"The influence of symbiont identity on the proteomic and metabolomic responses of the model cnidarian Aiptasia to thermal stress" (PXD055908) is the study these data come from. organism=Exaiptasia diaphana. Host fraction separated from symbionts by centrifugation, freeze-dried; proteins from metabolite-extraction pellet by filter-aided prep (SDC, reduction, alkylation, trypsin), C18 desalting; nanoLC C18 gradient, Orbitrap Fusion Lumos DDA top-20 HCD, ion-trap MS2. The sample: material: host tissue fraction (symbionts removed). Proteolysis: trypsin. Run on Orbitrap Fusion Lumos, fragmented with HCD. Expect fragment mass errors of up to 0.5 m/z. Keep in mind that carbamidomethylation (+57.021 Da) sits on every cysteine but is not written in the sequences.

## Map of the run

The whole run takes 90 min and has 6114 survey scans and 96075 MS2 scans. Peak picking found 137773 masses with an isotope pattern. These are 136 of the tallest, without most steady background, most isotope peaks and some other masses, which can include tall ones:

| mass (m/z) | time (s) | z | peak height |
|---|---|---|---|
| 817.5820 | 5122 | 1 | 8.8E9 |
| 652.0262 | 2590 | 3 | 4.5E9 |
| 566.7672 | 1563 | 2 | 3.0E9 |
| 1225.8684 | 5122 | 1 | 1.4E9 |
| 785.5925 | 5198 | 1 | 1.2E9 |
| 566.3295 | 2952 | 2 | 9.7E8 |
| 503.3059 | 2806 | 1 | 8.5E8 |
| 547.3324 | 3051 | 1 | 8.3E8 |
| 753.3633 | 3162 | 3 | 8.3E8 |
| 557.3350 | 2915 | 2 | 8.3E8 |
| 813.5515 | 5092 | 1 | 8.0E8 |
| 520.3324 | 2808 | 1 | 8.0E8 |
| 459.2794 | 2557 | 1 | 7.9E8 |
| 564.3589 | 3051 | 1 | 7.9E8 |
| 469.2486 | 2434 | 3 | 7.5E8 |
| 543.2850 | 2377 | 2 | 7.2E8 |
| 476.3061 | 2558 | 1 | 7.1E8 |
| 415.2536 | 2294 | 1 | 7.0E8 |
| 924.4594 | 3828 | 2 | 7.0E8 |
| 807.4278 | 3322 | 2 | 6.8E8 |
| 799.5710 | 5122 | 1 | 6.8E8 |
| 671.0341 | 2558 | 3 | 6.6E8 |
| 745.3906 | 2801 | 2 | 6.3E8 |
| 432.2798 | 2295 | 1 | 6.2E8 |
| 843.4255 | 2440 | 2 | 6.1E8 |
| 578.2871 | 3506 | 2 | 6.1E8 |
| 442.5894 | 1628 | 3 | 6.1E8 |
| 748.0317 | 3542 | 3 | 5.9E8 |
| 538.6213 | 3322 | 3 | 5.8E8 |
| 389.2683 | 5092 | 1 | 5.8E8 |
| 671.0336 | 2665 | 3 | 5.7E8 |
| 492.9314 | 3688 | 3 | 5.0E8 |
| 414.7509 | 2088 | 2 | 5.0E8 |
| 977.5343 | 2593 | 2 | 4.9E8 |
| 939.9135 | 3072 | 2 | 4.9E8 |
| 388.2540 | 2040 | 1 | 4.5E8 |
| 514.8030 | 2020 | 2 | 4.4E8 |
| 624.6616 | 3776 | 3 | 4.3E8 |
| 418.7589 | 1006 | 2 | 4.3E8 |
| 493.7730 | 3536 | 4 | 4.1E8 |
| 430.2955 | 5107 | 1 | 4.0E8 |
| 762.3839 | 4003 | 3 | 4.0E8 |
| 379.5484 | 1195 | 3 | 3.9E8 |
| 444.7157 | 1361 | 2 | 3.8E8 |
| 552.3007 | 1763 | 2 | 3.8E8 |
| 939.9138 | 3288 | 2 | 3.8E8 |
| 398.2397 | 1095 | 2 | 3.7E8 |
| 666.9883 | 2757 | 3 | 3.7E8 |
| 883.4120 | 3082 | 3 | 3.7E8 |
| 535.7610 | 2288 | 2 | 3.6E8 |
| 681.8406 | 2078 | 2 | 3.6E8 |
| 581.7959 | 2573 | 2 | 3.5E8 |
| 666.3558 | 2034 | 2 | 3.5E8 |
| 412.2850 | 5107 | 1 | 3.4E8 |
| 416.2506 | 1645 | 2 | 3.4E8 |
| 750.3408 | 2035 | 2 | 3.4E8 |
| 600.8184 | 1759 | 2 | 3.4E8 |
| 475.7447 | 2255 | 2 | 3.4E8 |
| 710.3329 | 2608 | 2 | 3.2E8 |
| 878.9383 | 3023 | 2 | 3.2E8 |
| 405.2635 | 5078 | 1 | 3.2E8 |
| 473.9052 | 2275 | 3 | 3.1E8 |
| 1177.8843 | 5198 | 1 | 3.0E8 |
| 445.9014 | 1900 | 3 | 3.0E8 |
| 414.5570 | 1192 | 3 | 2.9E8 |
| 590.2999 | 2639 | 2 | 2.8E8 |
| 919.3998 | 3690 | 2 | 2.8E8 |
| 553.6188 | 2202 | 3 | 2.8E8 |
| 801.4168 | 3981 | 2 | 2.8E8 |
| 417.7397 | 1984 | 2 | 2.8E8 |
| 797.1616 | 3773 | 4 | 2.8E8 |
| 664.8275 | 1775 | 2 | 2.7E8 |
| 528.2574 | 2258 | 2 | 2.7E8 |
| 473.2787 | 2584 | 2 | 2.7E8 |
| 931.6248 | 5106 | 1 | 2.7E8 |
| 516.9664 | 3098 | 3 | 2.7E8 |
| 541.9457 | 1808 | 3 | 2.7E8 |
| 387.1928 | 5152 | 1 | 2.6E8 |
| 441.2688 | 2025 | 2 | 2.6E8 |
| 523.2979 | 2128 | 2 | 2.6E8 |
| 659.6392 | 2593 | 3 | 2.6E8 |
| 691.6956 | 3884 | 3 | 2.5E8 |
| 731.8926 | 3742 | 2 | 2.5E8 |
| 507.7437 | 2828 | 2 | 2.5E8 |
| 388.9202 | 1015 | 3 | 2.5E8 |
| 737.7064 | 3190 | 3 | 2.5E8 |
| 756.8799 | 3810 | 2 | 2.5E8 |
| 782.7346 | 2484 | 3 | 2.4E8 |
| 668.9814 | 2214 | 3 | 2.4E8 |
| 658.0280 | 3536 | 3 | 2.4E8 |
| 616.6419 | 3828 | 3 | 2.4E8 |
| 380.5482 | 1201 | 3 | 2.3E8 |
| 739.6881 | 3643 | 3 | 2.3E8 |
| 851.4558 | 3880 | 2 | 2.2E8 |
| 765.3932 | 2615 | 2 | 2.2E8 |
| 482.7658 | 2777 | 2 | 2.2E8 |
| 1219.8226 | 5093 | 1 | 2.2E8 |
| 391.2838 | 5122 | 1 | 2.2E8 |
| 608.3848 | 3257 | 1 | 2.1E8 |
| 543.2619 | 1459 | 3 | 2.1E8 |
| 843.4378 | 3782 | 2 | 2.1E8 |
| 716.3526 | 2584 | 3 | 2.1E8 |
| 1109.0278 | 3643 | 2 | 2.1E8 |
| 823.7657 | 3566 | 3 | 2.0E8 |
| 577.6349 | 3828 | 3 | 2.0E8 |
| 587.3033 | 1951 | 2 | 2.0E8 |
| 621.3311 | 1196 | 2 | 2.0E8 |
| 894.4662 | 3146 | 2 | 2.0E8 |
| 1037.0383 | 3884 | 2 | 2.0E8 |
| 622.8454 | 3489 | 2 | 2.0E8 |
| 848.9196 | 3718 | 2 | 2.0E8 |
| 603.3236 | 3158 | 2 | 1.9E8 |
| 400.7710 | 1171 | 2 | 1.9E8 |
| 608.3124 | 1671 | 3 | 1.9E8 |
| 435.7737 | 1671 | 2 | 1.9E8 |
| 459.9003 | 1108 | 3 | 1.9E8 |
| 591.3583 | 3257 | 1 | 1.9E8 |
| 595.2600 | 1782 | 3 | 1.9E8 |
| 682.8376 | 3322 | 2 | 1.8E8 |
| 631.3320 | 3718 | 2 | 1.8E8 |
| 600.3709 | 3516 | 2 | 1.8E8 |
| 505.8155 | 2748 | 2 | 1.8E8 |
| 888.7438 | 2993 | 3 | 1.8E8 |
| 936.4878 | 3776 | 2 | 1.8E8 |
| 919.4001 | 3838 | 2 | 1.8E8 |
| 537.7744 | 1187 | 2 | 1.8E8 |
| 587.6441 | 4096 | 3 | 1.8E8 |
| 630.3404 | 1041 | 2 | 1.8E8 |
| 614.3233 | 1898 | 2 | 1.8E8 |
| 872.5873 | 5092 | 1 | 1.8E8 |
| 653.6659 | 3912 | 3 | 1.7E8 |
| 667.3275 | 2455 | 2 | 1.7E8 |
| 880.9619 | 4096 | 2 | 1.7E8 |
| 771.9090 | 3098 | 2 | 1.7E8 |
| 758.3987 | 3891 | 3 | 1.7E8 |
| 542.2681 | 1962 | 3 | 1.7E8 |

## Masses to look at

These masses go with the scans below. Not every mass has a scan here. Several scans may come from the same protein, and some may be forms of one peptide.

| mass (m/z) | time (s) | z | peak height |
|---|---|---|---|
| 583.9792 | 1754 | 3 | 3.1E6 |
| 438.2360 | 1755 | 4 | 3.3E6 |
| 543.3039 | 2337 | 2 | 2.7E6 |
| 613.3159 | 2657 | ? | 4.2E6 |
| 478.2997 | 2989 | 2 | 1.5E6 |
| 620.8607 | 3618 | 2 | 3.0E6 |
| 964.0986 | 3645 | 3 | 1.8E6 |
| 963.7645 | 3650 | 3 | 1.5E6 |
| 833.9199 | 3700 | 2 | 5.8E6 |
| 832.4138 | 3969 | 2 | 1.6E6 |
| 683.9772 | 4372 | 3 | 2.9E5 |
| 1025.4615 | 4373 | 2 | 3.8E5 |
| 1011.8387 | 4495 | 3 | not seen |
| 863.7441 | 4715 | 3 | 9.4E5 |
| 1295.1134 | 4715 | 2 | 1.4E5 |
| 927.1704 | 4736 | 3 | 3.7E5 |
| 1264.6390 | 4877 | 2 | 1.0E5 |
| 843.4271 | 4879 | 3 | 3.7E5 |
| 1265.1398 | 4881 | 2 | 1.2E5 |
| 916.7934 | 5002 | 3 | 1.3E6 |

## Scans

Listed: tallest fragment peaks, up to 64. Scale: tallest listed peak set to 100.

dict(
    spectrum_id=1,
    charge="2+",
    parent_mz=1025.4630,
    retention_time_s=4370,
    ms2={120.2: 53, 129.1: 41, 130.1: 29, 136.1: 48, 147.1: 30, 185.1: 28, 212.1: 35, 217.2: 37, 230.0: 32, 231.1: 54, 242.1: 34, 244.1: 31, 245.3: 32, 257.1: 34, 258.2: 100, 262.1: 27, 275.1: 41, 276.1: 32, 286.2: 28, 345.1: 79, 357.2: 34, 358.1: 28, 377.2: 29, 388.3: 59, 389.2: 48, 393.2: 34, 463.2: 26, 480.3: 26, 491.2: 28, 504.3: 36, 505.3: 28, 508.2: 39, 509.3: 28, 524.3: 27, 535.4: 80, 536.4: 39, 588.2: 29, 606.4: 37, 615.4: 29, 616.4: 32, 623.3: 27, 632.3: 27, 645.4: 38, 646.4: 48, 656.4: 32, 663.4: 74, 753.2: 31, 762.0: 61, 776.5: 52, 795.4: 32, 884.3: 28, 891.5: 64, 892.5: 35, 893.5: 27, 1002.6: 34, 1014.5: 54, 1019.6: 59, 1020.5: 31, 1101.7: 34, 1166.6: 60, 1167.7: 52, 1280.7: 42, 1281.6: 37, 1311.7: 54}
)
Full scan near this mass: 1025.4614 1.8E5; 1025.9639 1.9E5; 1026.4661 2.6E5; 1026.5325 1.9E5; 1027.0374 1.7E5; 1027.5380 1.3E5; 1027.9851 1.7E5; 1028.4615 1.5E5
Interpreted peaks:
imm(F)	120.2
y1-H2O	129.1
imm(Y)	136.1
y1	147.1
b2	231.1
y2-H2O	257.1
y2	275.1
b3	345.1
y3	388.3
a4	480.3
b4-NH3	491.2
b4	508.2
y4	535.4
b5	623.3
y5-H2O	645.4
y5	663.4
b6-NH3	753.2
y6	776.5
b7	884.3
y7	891.5
y7 isotope	892.5
y8	1019.6
y8 isotope	1020.5
y9	1166.6
y9 isotope	1167.7
y10	1280.7
y10 isotope	1281.6
Matches: {"DDNYDFNFQDIQFLQK": "99%"}

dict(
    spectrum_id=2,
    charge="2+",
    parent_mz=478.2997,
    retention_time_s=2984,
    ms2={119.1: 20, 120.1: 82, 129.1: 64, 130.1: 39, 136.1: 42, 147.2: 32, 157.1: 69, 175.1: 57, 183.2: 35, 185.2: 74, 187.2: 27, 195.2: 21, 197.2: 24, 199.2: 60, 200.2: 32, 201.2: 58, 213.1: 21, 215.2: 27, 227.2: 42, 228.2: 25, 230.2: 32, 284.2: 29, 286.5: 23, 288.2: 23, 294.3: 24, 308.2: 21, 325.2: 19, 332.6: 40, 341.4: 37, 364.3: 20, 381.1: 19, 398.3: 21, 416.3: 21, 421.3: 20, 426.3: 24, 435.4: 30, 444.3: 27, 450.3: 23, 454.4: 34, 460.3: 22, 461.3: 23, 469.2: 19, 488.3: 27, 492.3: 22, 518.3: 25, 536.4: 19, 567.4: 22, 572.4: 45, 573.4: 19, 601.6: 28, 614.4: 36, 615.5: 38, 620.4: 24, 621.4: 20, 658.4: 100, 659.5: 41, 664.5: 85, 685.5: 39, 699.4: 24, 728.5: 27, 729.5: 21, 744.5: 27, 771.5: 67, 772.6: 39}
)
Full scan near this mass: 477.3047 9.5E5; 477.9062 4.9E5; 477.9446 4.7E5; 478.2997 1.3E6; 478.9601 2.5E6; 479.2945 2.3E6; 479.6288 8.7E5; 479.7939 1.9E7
Interpreted peaks:
a2 or y1-H2O	157.1
y1	175.1
b2	185.2
y2	288.2
y3-H2O	341.4
b5-H2O	450.3
p-H2O²⁺	469.2
y4	488.3
y5	601.6
y6	658.4
y6 isotope	659.5
y7	771.5
y7 isotope	772.6
Matches: {"ALLGLEAIR": "99%"}

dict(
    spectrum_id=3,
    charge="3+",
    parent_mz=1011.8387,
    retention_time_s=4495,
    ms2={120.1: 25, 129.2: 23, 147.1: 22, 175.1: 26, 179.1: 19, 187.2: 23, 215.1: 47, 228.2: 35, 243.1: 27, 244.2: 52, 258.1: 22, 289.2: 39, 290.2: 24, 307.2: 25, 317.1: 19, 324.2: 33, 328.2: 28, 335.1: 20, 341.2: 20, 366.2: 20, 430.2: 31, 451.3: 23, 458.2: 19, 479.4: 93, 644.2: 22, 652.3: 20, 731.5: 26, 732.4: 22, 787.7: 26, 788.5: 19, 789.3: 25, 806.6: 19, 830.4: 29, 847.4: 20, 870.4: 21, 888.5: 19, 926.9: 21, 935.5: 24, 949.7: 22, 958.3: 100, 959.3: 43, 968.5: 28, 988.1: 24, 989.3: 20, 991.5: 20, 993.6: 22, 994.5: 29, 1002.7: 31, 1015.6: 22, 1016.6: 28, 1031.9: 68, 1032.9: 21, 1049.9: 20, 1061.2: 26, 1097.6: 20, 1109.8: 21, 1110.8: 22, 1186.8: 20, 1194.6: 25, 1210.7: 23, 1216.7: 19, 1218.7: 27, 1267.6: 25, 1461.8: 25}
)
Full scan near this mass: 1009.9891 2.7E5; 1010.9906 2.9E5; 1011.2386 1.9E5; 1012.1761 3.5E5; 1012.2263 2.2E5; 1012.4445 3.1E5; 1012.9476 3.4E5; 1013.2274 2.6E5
Interpreted peaks:
imm(F)	120.1
y1	175.1
a2	187.2
b2	215.1
b3	328.2
y6²⁺	366.2
y6	731.5
y17-H2O²⁺	949.7
y17²⁺	958.3
y8	991.5
y18²⁺	1031.9
y11	1218.7
Matches: {"DVLEQETGVFPGWIEN[+0.9840]GGLFIANNKER": "50%", "DVLEQETGVFPGWIENGGLFIANNKER picked at isotope +1": "35%"}

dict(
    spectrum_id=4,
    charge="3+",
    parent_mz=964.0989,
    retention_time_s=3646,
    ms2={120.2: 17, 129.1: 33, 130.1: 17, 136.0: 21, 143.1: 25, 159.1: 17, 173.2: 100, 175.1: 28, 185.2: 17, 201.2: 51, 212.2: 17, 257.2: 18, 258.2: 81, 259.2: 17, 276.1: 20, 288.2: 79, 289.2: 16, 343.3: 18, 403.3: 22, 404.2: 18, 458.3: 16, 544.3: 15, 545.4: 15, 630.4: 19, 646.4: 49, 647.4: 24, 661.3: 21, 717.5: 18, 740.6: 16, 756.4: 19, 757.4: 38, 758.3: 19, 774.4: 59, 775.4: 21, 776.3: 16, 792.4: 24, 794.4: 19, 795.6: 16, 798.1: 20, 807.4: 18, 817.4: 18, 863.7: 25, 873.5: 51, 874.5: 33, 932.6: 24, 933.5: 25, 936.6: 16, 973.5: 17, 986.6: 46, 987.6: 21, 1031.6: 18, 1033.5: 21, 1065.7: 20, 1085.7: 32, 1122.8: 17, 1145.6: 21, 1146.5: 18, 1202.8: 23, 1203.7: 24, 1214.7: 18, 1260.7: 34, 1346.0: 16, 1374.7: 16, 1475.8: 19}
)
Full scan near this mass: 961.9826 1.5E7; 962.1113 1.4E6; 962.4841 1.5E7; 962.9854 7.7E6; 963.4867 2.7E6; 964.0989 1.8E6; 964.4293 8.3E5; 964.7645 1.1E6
Interpreted peaks:
a2	173.2
y1	175.1
b2	201.2
b3	258.2
y2	288.2
a4	343.3
y3	403.3
a5	458.3
y6 or b6	646.4
y7-H2O	756.4
y7-NH3	757.4
y7	774.4
y7 isotope	775.4
y14-H2O²⁺	798.1
y14²⁺	807.4
y15²⁺	863.7
y8	873.5
y8 isotope	874.5
y9	986.6
y9 isotope	987.6
y10	1085.7
y19²⁺ or b19²⁺	1122.8
y20²⁺	1202.8
y11	1214.7
y12	1374.7
y13	1475.8
Matches: {"SLGLDCDCQDLHTCEVLVQGADDLR picked at isotope +1": "99%"}

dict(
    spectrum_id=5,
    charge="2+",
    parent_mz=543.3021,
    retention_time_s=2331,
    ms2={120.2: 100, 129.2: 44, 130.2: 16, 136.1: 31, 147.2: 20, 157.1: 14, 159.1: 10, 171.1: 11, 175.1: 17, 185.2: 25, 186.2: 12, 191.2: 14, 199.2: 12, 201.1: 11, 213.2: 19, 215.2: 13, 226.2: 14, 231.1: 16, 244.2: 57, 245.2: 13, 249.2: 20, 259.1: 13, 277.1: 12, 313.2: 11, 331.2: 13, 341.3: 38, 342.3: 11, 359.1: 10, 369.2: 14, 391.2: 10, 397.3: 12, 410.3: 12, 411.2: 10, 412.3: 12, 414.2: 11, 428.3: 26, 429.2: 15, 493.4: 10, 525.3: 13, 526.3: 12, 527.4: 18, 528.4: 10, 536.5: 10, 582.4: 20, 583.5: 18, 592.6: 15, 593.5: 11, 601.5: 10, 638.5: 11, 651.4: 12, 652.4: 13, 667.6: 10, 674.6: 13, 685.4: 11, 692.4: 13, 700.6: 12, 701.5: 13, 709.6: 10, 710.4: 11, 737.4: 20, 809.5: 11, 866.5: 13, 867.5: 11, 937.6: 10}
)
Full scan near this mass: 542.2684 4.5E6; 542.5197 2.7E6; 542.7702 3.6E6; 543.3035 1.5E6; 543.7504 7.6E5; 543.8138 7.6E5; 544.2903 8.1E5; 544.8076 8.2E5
Interpreted peaks:
y1-H2O	129.2
y1	147.2
y2-H2O	226.2
y2	244.2
a2	249.2
b2-H2O	259.1
b2	277.1
y3	341.3
b3	391.2
y4	412.3
y5	525.3
y6	582.4
y8	809.5
Matches: {"FENLGIAPPK": "99%"}

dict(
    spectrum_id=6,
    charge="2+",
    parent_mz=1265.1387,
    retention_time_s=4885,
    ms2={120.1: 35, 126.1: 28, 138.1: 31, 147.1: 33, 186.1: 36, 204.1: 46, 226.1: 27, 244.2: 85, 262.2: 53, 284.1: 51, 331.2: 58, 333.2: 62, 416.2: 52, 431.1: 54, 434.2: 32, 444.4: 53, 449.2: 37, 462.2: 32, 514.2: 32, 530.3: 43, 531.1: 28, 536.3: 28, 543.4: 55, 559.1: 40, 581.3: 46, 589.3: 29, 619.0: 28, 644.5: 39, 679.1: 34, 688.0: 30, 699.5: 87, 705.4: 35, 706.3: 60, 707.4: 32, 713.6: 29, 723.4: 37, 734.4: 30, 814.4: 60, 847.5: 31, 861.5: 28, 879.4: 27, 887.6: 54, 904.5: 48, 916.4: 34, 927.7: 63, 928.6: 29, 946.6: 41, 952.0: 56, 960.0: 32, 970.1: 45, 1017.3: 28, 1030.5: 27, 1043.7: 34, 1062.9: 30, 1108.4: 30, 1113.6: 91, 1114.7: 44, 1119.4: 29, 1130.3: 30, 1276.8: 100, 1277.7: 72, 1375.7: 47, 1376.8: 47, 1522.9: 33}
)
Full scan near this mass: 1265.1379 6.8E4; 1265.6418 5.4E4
Interpreted peaks:
y1	147.1
y2-H2O	226.1
y2 or b3-H2O	244.2
b3	262.2
y3	331.2
a4	333.2
a5	434.2
b5-H2O	444.4
b5	462.2
y5	543.4
y7	699.5
b7-H2O	705.4
b7-NH3	706.3
b7-NH3 isotope	707.4
b7	723.4
y8	814.4
y9	927.7
y9 isotope	928.6
y11	1113.6
y11 isotope	1114.7
y12	1276.8
y12 isotope	1277.7
y13	1375.7
y13 isotope	1376.8
y14	1522.9
Matches: {"FGGVTFNPGEFVYADIDGVIVSPK picked at isotope +1": "99%"}

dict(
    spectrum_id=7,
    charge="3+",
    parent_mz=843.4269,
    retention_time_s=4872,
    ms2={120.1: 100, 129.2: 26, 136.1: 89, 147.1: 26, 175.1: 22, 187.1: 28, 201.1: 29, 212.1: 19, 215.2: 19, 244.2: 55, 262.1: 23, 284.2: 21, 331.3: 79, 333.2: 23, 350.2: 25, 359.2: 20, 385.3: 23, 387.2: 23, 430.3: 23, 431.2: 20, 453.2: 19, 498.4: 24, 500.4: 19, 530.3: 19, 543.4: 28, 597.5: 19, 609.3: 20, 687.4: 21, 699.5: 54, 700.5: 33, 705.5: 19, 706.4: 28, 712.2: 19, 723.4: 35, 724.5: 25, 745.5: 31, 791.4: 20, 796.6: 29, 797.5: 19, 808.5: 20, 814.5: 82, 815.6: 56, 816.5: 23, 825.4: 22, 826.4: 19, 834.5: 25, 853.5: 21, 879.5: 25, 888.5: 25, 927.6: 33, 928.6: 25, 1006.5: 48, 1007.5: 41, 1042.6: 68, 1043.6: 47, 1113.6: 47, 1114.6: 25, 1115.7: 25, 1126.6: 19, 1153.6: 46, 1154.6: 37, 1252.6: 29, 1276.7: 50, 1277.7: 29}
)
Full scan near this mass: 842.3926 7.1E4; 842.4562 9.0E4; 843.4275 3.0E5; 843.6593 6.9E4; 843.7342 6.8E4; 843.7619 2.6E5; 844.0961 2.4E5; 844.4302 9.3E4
Interpreted peaks:
imm(F)	120.1
y1-H2O	129.2
imm(Y)	136.1
y1	147.1
b2-H2O	187.1
y2	244.2
b3	262.1
y3	331.3
a4	333.2
y4	430.3
y5	543.4
b6	609.3
y7	699.5
b7-NH3	706.4
b7	723.4
y8-H2O	796.6
y8	814.5
y8 isotope	815.6
y9	927.6
b10	1006.5
y10	1042.6
y10 isotope	1043.6
y11	1113.6
y11 isotope	1114.6
b11	1153.6
b11 isotope	1154.6
b12	1252.6
y12	1276.7
y12 isotope	1277.7
Matches: {"FGGVTFNPGEFVYADIDGVIVSPK": "99%"}

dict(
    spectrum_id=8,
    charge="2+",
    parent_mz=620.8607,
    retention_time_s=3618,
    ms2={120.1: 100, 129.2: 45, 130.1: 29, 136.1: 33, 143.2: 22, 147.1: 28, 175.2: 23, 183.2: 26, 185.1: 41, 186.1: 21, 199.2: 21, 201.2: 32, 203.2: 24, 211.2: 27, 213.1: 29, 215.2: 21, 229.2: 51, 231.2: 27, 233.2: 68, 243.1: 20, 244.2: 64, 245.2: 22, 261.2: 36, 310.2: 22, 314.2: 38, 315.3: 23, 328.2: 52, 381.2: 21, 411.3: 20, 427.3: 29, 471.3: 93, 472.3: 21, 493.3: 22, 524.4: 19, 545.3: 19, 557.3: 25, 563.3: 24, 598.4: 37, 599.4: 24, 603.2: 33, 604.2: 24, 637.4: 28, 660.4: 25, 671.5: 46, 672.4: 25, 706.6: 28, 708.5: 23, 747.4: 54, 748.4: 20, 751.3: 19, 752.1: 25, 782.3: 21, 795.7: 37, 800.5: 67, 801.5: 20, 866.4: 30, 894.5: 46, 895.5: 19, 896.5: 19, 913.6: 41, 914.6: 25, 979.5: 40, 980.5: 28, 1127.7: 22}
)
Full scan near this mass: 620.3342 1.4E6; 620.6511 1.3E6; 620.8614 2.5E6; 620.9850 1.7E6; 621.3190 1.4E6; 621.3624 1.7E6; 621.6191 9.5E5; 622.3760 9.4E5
Interpreted peaks:
y1-H2O	129.2
y1	147.1
a2	201.2
b2-H2O	211.2
b2	229.2
b3-H2O	310.2
b3	328.2
y4	471.3
y4 isotope	472.3
y6	671.5
y6 isotope	672.4
y7	800.5
y7 isotope	801.5
y8	913.6
y8 isotope	914.6
y10	1127.7
Matches: {"IDVLESLPNLK": "70%", "IDVLESLPLNK": "30%"}

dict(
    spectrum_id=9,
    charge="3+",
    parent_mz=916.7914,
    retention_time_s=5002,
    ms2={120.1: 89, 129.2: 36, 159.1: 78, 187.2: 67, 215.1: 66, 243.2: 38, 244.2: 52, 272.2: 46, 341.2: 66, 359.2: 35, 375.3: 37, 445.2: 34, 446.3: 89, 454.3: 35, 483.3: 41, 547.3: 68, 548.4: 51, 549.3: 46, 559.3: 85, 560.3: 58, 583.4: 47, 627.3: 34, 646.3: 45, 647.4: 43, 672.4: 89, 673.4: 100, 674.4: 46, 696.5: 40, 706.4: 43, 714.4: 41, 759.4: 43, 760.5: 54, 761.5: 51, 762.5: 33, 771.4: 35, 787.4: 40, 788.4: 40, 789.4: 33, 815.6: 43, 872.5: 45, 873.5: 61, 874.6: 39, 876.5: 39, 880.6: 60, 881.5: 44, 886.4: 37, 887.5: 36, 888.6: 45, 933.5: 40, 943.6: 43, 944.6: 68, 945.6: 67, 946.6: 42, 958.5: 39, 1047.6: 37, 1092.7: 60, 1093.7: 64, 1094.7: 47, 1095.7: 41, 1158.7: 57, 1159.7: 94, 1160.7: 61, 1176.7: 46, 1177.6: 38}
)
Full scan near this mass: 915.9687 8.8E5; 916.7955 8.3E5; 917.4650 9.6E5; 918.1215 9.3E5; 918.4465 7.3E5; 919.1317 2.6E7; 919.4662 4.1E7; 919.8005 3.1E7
Interpreted peaks:
imm(F)	120.1
imm(W)	159.1
a2	187.2
b2	215.1
y2-H2O	243.2
y3	375.3
y4	446.3
y5	559.3
y6	706.4
b6	714.4
y15²⁺	815.6
b8	872.5
y8	876.5
y9	933.5
y10	1047.6
y11	1176.7
y11 isotope	1177.6
Matches: {"DVLEQETGVFPGWIENGGLFIANNK picked at isotope +1": "90%", "DVLEQETGVFPGWIEN[+0.9840]GGLFIANNK": "5%"}

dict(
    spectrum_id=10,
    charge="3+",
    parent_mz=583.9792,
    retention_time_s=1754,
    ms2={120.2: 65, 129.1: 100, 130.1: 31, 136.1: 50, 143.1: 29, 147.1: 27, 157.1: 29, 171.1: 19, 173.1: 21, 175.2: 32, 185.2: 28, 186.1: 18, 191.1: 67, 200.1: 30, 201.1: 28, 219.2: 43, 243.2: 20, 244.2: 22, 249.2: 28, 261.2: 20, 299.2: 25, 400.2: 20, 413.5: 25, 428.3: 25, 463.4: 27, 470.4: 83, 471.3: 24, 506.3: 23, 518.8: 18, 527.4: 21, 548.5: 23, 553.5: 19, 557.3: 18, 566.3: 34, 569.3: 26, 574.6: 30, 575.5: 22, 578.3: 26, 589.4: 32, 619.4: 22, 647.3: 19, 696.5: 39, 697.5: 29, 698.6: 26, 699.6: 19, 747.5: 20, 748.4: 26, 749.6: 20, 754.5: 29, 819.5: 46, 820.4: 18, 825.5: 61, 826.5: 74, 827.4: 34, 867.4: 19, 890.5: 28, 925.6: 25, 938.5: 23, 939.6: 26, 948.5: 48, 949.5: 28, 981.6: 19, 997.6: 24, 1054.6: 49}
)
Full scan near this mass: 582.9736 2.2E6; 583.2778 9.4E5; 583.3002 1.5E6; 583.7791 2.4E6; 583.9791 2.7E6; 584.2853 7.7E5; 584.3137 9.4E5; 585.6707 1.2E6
Interpreted peaks:
y1	175.2
y7²⁺	413.5
y4	470.4
y4 isotope	471.3
y9²⁺	527.4
b5	569.3
p-H2O³⁺	578.3
y6	696.5
y7	825.5
b7	826.5
b7 isotope	827.4
b8	925.6
b9	1054.6
Matches: {"LRPSDQEVELIGHTR": "99%"}

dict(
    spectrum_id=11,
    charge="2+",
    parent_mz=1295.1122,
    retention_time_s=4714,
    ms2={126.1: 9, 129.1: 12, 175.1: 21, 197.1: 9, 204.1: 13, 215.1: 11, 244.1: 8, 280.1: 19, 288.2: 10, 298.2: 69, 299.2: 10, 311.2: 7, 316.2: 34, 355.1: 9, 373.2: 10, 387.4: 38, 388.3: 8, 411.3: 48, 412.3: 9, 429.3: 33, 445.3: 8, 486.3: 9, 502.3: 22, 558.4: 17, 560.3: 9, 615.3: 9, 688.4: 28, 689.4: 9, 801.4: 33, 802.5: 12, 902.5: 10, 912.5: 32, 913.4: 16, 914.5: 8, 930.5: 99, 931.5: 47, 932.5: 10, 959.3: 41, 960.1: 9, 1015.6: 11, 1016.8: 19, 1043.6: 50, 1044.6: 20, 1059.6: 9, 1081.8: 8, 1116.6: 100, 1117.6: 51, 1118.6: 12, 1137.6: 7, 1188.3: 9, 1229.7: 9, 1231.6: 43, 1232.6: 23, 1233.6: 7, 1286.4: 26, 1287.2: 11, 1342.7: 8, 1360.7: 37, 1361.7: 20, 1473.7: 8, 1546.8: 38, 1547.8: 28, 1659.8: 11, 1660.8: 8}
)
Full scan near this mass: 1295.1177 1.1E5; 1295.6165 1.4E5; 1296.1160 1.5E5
Interpreted peaks:
y1	175.1
b2-H2O	197.1
b2	215.1
y2 or a3	288.2
b3-H2O	298.2
b3	316.2
y3	387.4
y3 isotope	388.3
b4-H2O	411.3
b4-H2O isotope	412.3
b4	429.3
y4	502.3
b5	558.4
y6	688.4
y6 isotope	689.4
b7 or y7	801.4
a8	902.5
b8-H2O	912.5
b8 or y8	930.5
y16²⁺	959.3
a9	1015.6
y17²⁺	1016.8
b9	1043.6
b9 isotope	1044.6
y9	1059.6
y10	1116.6
y10 isotope	1117.6
y19²⁺	1137.6
y20²⁺	1188.3
b10	1229.7
y11	1231.6
y11 isotope	1232.6
p-H2O²⁺	1286.4
y12-H2O	1342.7
y12	1360.7
y12 isotope	1361.7
b12	1473.7
y13	1546.8
y13 isotope	1547.8
b14 or y14	1659.8
Matches: {"[+42.0106]-ATTLEDKEIWEDGEELGEDVLR": "99%"}

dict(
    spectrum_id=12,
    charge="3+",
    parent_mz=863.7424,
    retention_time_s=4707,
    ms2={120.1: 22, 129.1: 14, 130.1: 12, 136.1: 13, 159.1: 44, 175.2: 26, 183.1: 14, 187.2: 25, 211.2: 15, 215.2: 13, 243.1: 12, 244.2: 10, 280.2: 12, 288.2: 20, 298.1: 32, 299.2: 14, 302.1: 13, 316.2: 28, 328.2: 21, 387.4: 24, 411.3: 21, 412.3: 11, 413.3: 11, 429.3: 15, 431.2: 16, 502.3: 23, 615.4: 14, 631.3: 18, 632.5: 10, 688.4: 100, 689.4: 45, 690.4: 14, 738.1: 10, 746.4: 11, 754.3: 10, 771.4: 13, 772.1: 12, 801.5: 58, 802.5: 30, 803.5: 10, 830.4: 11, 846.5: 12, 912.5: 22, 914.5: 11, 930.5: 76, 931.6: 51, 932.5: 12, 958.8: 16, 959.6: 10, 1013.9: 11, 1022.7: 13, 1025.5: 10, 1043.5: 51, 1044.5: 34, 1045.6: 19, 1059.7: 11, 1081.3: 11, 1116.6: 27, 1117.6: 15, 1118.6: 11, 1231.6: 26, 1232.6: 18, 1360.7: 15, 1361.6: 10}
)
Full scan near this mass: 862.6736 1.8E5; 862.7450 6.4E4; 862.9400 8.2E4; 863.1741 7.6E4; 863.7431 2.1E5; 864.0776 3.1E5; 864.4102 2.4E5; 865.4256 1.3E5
Same neutral mass as scan 11, at another charge and at about the same time. Recurring here: that scan's y1, y3, y4, y6, y9, y10, y11 and y12.
Interpreted peaks:
imm(W)	159.1
y1	175.2
a2	187.2
b2	215.2
y2	288.2
b3-H2O	298.1
b3	316.2
y3	387.4
b4-H2O	411.3
b4	429.3
y4	502.3
b10²⁺	615.4
y5	631.3
y5 isotope	632.5
y6	688.4
y6 isotope	689.4
y7 or b7	801.5
y14²⁺ or b14²⁺	830.4
b8-H2O or y8-H2O	912.5
y8 or b8	930.5
b9-H2O	1025.5
b9	1043.5
y9	1059.7
y18²⁺	1081.3
y10	1116.6
y10 isotope	1117.6
y11	1231.6
y11 isotope	1232.6
y12	1360.7
y12 isotope	1361.6
Matches: {"[+42.0106]-ATTLEDKEIWEDGEELGEDVLR": "99%"}

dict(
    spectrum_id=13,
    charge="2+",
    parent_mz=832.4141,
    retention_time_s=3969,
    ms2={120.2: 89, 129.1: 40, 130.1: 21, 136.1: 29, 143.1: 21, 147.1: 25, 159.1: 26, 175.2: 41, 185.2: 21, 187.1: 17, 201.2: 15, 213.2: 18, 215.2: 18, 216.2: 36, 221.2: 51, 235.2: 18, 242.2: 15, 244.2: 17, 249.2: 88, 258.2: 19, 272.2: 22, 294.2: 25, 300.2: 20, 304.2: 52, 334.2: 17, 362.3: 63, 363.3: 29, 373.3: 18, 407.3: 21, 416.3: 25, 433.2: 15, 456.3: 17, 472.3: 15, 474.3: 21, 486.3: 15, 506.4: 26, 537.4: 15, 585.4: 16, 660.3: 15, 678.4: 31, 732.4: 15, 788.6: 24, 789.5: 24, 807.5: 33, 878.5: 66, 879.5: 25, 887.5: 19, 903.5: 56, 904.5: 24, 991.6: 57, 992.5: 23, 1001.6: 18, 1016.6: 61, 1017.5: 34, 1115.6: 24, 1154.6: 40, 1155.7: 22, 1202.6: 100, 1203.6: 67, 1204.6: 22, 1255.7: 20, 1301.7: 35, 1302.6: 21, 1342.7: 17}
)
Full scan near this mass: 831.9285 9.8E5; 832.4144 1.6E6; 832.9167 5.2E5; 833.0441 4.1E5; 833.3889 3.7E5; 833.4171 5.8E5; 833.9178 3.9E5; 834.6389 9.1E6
Interpreted peaks:
imm(F)	120.2
y1-H2O	129.1
imm(Y)	136.1
y1 or a2	147.1
b2	175.2
y2 or a3	294.2
b3-H2O	304.2
y3	407.3
y4	506.4
y6-H2O	660.3
y6	678.4
y7	807.5
y8	878.5
y8 isotope	879.5
y9	991.6
y9 isotope	992.5
y10	1154.6
y10 isotope	1155.7
y11	1255.7
y12	1342.7
Matches: {"SSFSTYLAEGDVLFK": "99%"}

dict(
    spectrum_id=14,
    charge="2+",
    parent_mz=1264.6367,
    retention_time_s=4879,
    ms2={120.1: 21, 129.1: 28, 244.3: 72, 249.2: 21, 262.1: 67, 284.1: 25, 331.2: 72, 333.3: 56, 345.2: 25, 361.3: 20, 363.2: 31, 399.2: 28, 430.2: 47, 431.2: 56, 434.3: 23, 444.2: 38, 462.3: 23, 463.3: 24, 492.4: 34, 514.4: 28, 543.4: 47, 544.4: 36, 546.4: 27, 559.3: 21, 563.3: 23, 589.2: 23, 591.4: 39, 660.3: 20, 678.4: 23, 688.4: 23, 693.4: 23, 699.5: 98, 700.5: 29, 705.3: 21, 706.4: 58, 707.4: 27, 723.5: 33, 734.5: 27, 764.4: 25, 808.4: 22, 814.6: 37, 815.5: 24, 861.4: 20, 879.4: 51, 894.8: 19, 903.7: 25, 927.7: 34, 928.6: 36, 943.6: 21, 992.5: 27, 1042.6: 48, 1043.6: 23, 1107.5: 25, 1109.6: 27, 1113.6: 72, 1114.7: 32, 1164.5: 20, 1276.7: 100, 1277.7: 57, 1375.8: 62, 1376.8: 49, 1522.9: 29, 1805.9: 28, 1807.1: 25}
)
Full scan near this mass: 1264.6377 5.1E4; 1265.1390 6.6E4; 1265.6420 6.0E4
The same neutral mass as scan 7, in a different charge state and at about the same time. Shared peaks include scan 7's y4, y5, y7, y8, y9, y10, y11 and y12.
Interpreted peaks:
y1-H2O	129.1
y2	244.3
b3	262.1
y3	331.2
b4	361.3
y4	430.2
a5	434.3
b5-H2O	444.2
b5	462.3
y5	543.4
b6-H2O	591.4
y13²⁺	688.4
y7	699.5
y7 isotope	700.5
b7-H2O	705.3
b7-NH3	706.4
b7-NH3 isotope	707.4
b7	723.5
y8	814.6
y8 isotope	815.5
y17²⁺	903.7
y9	927.7
y10	1042.6
y10 isotope	1043.6
y11	1113.6
y11 isotope	1114.7
y12	1276.7
y12 isotope	1277.7
y13	1375.8
y13 isotope	1376.8
y14	1522.9
y17	1805.9
y17 isotope	1807.1
Matches: {"FGGVTFNPGEFVYADIDGVIVSPK": "99%"}

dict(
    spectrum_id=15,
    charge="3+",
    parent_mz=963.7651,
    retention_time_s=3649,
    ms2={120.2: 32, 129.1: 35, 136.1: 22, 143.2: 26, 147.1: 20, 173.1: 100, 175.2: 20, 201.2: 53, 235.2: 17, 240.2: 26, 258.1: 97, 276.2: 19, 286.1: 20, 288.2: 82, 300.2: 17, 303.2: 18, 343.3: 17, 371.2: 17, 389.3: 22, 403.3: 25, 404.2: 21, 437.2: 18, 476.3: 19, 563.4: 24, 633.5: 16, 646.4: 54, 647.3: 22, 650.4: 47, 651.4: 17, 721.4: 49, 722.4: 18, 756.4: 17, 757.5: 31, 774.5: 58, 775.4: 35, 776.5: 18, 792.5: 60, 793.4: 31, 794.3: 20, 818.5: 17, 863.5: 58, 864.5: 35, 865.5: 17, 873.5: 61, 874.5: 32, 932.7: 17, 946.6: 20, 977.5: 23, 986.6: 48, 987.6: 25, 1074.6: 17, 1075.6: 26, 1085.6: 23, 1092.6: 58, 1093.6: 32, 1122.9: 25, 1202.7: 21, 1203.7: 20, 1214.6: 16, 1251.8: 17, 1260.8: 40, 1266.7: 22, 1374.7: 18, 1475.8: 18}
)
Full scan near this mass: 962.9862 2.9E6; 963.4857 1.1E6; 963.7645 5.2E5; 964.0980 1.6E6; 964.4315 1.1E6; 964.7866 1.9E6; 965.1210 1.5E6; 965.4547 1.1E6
Interpreted peaks:
a2	173.1
y1	175.2
b2	201.2
b3-H2O	240.2
b3	258.1
y2	288.2
a4	343.3
b4	371.2
y3	403.3
y8²⁺	437.2
y6	646.4
y6 isotope	647.3
y7-H2O	756.4
y7	774.5
y7 isotope	775.4
y15²⁺	863.5
y8	873.5
y8 isotope	874.5
y9	986.6
y9 isotope	987.6
y10	1085.6
y19²⁺ or b19²⁺	1122.9
y20²⁺	1202.7
y11	1214.6
y12	1374.7
y13	1475.8
Matches: {"SLGLDCDCQDLHTCEVLVQGADDLR": "99%"}

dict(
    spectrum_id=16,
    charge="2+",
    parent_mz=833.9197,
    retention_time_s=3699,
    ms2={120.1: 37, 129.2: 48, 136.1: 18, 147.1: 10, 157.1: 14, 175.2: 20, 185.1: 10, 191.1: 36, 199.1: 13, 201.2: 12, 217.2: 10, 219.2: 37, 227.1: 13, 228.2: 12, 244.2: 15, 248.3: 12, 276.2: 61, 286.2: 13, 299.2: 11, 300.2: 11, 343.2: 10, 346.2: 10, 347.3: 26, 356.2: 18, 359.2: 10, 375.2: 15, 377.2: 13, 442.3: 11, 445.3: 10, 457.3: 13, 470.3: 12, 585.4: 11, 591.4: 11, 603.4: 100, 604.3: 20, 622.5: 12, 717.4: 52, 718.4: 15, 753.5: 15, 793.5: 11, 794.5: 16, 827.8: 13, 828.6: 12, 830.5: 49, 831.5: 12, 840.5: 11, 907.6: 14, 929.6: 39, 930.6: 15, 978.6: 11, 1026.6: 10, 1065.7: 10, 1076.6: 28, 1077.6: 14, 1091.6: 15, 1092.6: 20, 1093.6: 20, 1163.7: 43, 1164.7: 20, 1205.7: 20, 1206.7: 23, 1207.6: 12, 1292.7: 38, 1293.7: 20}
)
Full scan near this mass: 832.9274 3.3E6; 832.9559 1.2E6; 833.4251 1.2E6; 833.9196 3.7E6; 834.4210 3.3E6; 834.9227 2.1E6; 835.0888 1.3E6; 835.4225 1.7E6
Interpreted peaks:
imm(F)	120.1
y1-H2O	129.2
y1	147.1
a2	191.1
b2-H2O	201.2
b2	219.2
y2	248.3
b3	276.2
a4	347.3
b4	375.2
y3	377.2
b6	591.4
y5	603.4
y5 isotope	604.3
y6	717.4
y6 isotope	718.4
y7	830.5
y7 isotope	831.5
y8	929.6
y8 isotope	930.6
y9	1076.6
y9 isotope	1077.6
y10	1163.7
y10 isotope	1164.7
y11	1292.7
y11 isotope	1293.7
Matches: {"AFGVESFVLNPEETK": "99%"}

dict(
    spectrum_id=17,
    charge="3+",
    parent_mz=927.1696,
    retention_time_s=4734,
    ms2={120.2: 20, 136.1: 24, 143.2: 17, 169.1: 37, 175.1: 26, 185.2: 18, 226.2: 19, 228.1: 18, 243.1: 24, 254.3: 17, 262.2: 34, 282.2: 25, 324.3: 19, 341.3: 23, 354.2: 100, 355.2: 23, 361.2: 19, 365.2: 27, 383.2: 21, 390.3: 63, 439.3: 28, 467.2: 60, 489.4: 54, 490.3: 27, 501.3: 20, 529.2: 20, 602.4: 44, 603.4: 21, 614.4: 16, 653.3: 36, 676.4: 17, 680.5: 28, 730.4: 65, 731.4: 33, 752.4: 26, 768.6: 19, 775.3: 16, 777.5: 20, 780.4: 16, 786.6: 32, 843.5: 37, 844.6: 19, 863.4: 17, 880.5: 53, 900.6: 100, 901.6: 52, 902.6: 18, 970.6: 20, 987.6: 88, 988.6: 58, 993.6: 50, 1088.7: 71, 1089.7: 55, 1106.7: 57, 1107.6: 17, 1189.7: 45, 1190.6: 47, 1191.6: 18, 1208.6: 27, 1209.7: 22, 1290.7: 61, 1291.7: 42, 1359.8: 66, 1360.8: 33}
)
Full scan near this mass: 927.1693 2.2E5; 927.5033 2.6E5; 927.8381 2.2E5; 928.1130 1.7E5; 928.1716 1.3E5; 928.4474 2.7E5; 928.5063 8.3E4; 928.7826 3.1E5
Interpreted peaks:
imm(F)	120.2
a2	143.2
y1	175.1
y2	262.2
b4-H2O	341.3
y3	390.3
y4	489.4
a6	501.3
b6	529.2
y5	602.4
y5 isotope	603.4
b13²⁺	653.3
b7	676.4
y6	730.4
y6 isotope	731.4
b8	777.5
y15²⁺	786.6
y7	843.5
y7 isotope	844.6
y8	900.6
y8 isotope	901.6
y9-NH3	970.6
y9	987.6
y9 isotope	988.6
y10	1088.7
y11	1189.7
b12-H2O	1190.6
b12	1208.6
b12 isotope	1209.7
y12	1290.7
y12 isotope	1291.7
Matches: {"GISTGLFTFGQVPAITTTSGLQLVQSR": "99%"}

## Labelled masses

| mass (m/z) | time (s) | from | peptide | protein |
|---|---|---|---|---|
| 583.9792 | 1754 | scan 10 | LRPSDQEVELIGHTR | Sarcosine dehydrogenase (A0A913YA65) |
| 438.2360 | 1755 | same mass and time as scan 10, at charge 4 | LRPSDQEVELIGHTR | Sarcosine dehydrogenase (A0A913YA65) |
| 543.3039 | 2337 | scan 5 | FENLGIAPPK | AAA+ ATPase domain-containing protein (A0A913XG45) |
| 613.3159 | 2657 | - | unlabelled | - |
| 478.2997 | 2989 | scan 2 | ALLGLEAIR | Sarcosine dehydrogenase (A0A913YA65) |
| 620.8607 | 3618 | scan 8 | IDVLESLPNLK (uncertain) | Glutathione S-transferase (A0A913XKE0), if the peptide is right |
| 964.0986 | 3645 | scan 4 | SLGLDCDCQDLHTCEVLVQGADDLR picked at isotope +1 | Glutathione S-transferase (A0A913XKE0) |
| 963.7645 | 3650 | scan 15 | SLGLDCDCQDLHTCEVLVQGADDLR | Glutathione S-transferase (A0A913XKE0) |
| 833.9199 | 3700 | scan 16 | AFGVESFVLNPEETK | Sarcosine dehydrogenase (A0A913YA65) |
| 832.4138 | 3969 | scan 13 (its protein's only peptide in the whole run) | SSFSTYLAEGDVLFK | Outer dynein arm-docking complex subunit 4 (A0A913WRU2) (rests on one peptide) |
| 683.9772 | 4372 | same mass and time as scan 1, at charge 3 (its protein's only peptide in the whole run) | DDNYDFNFQDIQFLQK | DOMON domain-containing protein (A0A913YV25) (rests on one peptide) |
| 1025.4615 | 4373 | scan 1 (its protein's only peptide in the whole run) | DDNYDFNFQDIQFLQK | DOMON domain-containing protein (A0A913YV25) (rests on one peptide) |
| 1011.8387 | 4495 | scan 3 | DVLEQETGVFPGWIEN[+0.9840]GGLFIANNKER (uncertain) | Sarcosine dehydrogenase (A0A913YA65) |
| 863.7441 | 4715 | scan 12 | [+42.0106]-ATTLEDKEIWEDGEELGEDVLR | AAA+ ATPase domain-containing protein (A0A913XG45) |
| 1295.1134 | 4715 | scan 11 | [+42.0106]-ATTLEDKEIWEDGEELGEDVLR | AAA+ ATPase domain-containing protein (A0A913XG45) |
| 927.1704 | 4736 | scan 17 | GISTGLFTFGQVPAITTTSGLQLVQSR | Glutathione S-transferase (A0A913XKE0) |
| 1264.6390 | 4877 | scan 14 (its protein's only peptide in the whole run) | FGGVTFNPGEFVYADIDGVIVSPK | 4-hydroxy-4-methyl-2-oxoglutarate aldolase (A0A913XW62) (rests on one peptide) |
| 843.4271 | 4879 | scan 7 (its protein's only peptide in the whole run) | FGGVTFNPGEFVYADIDGVIVSPK | 4-hydroxy-4-methyl-2-oxoglutarate aldolase (A0A913XW62) (rests on one peptide) |
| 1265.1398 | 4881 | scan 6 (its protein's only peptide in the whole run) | FGGVTFNPGEFVYADIDGVIVSPK picked at isotope +1 | 4-hydroxy-4-methyl-2-oxoglutarate aldolase (A0A913XW62) (rests on one peptide) |
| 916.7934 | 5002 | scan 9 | DVLEQETGVFPGWIENGGLFIANNK picked at isotope +1 | Sarcosine dehydrogenase (A0A913YA65) |

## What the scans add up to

- Scans 2, 3, 9, 10 and 16: 5 peptides of Sarcosine dehydrogenase (A0A913YA65). These scans cover residues 110-124, 129-155, 168-182 and 829-837 of its 913 residues.
- Scans 4, 15 and 17: 2 peptides of Glutathione S-transferase (A0A913XKE0). These scans cover residues 96-122 and 131-155 of its 289 residues. Scan 8 may belong here too.
- Scans 5, 11 and 12: 2 peptides of AAA+ ATPase domain-containing protein (A0A913XG45). These scans cover residues 2-23 and 201-210 of its 428 residues.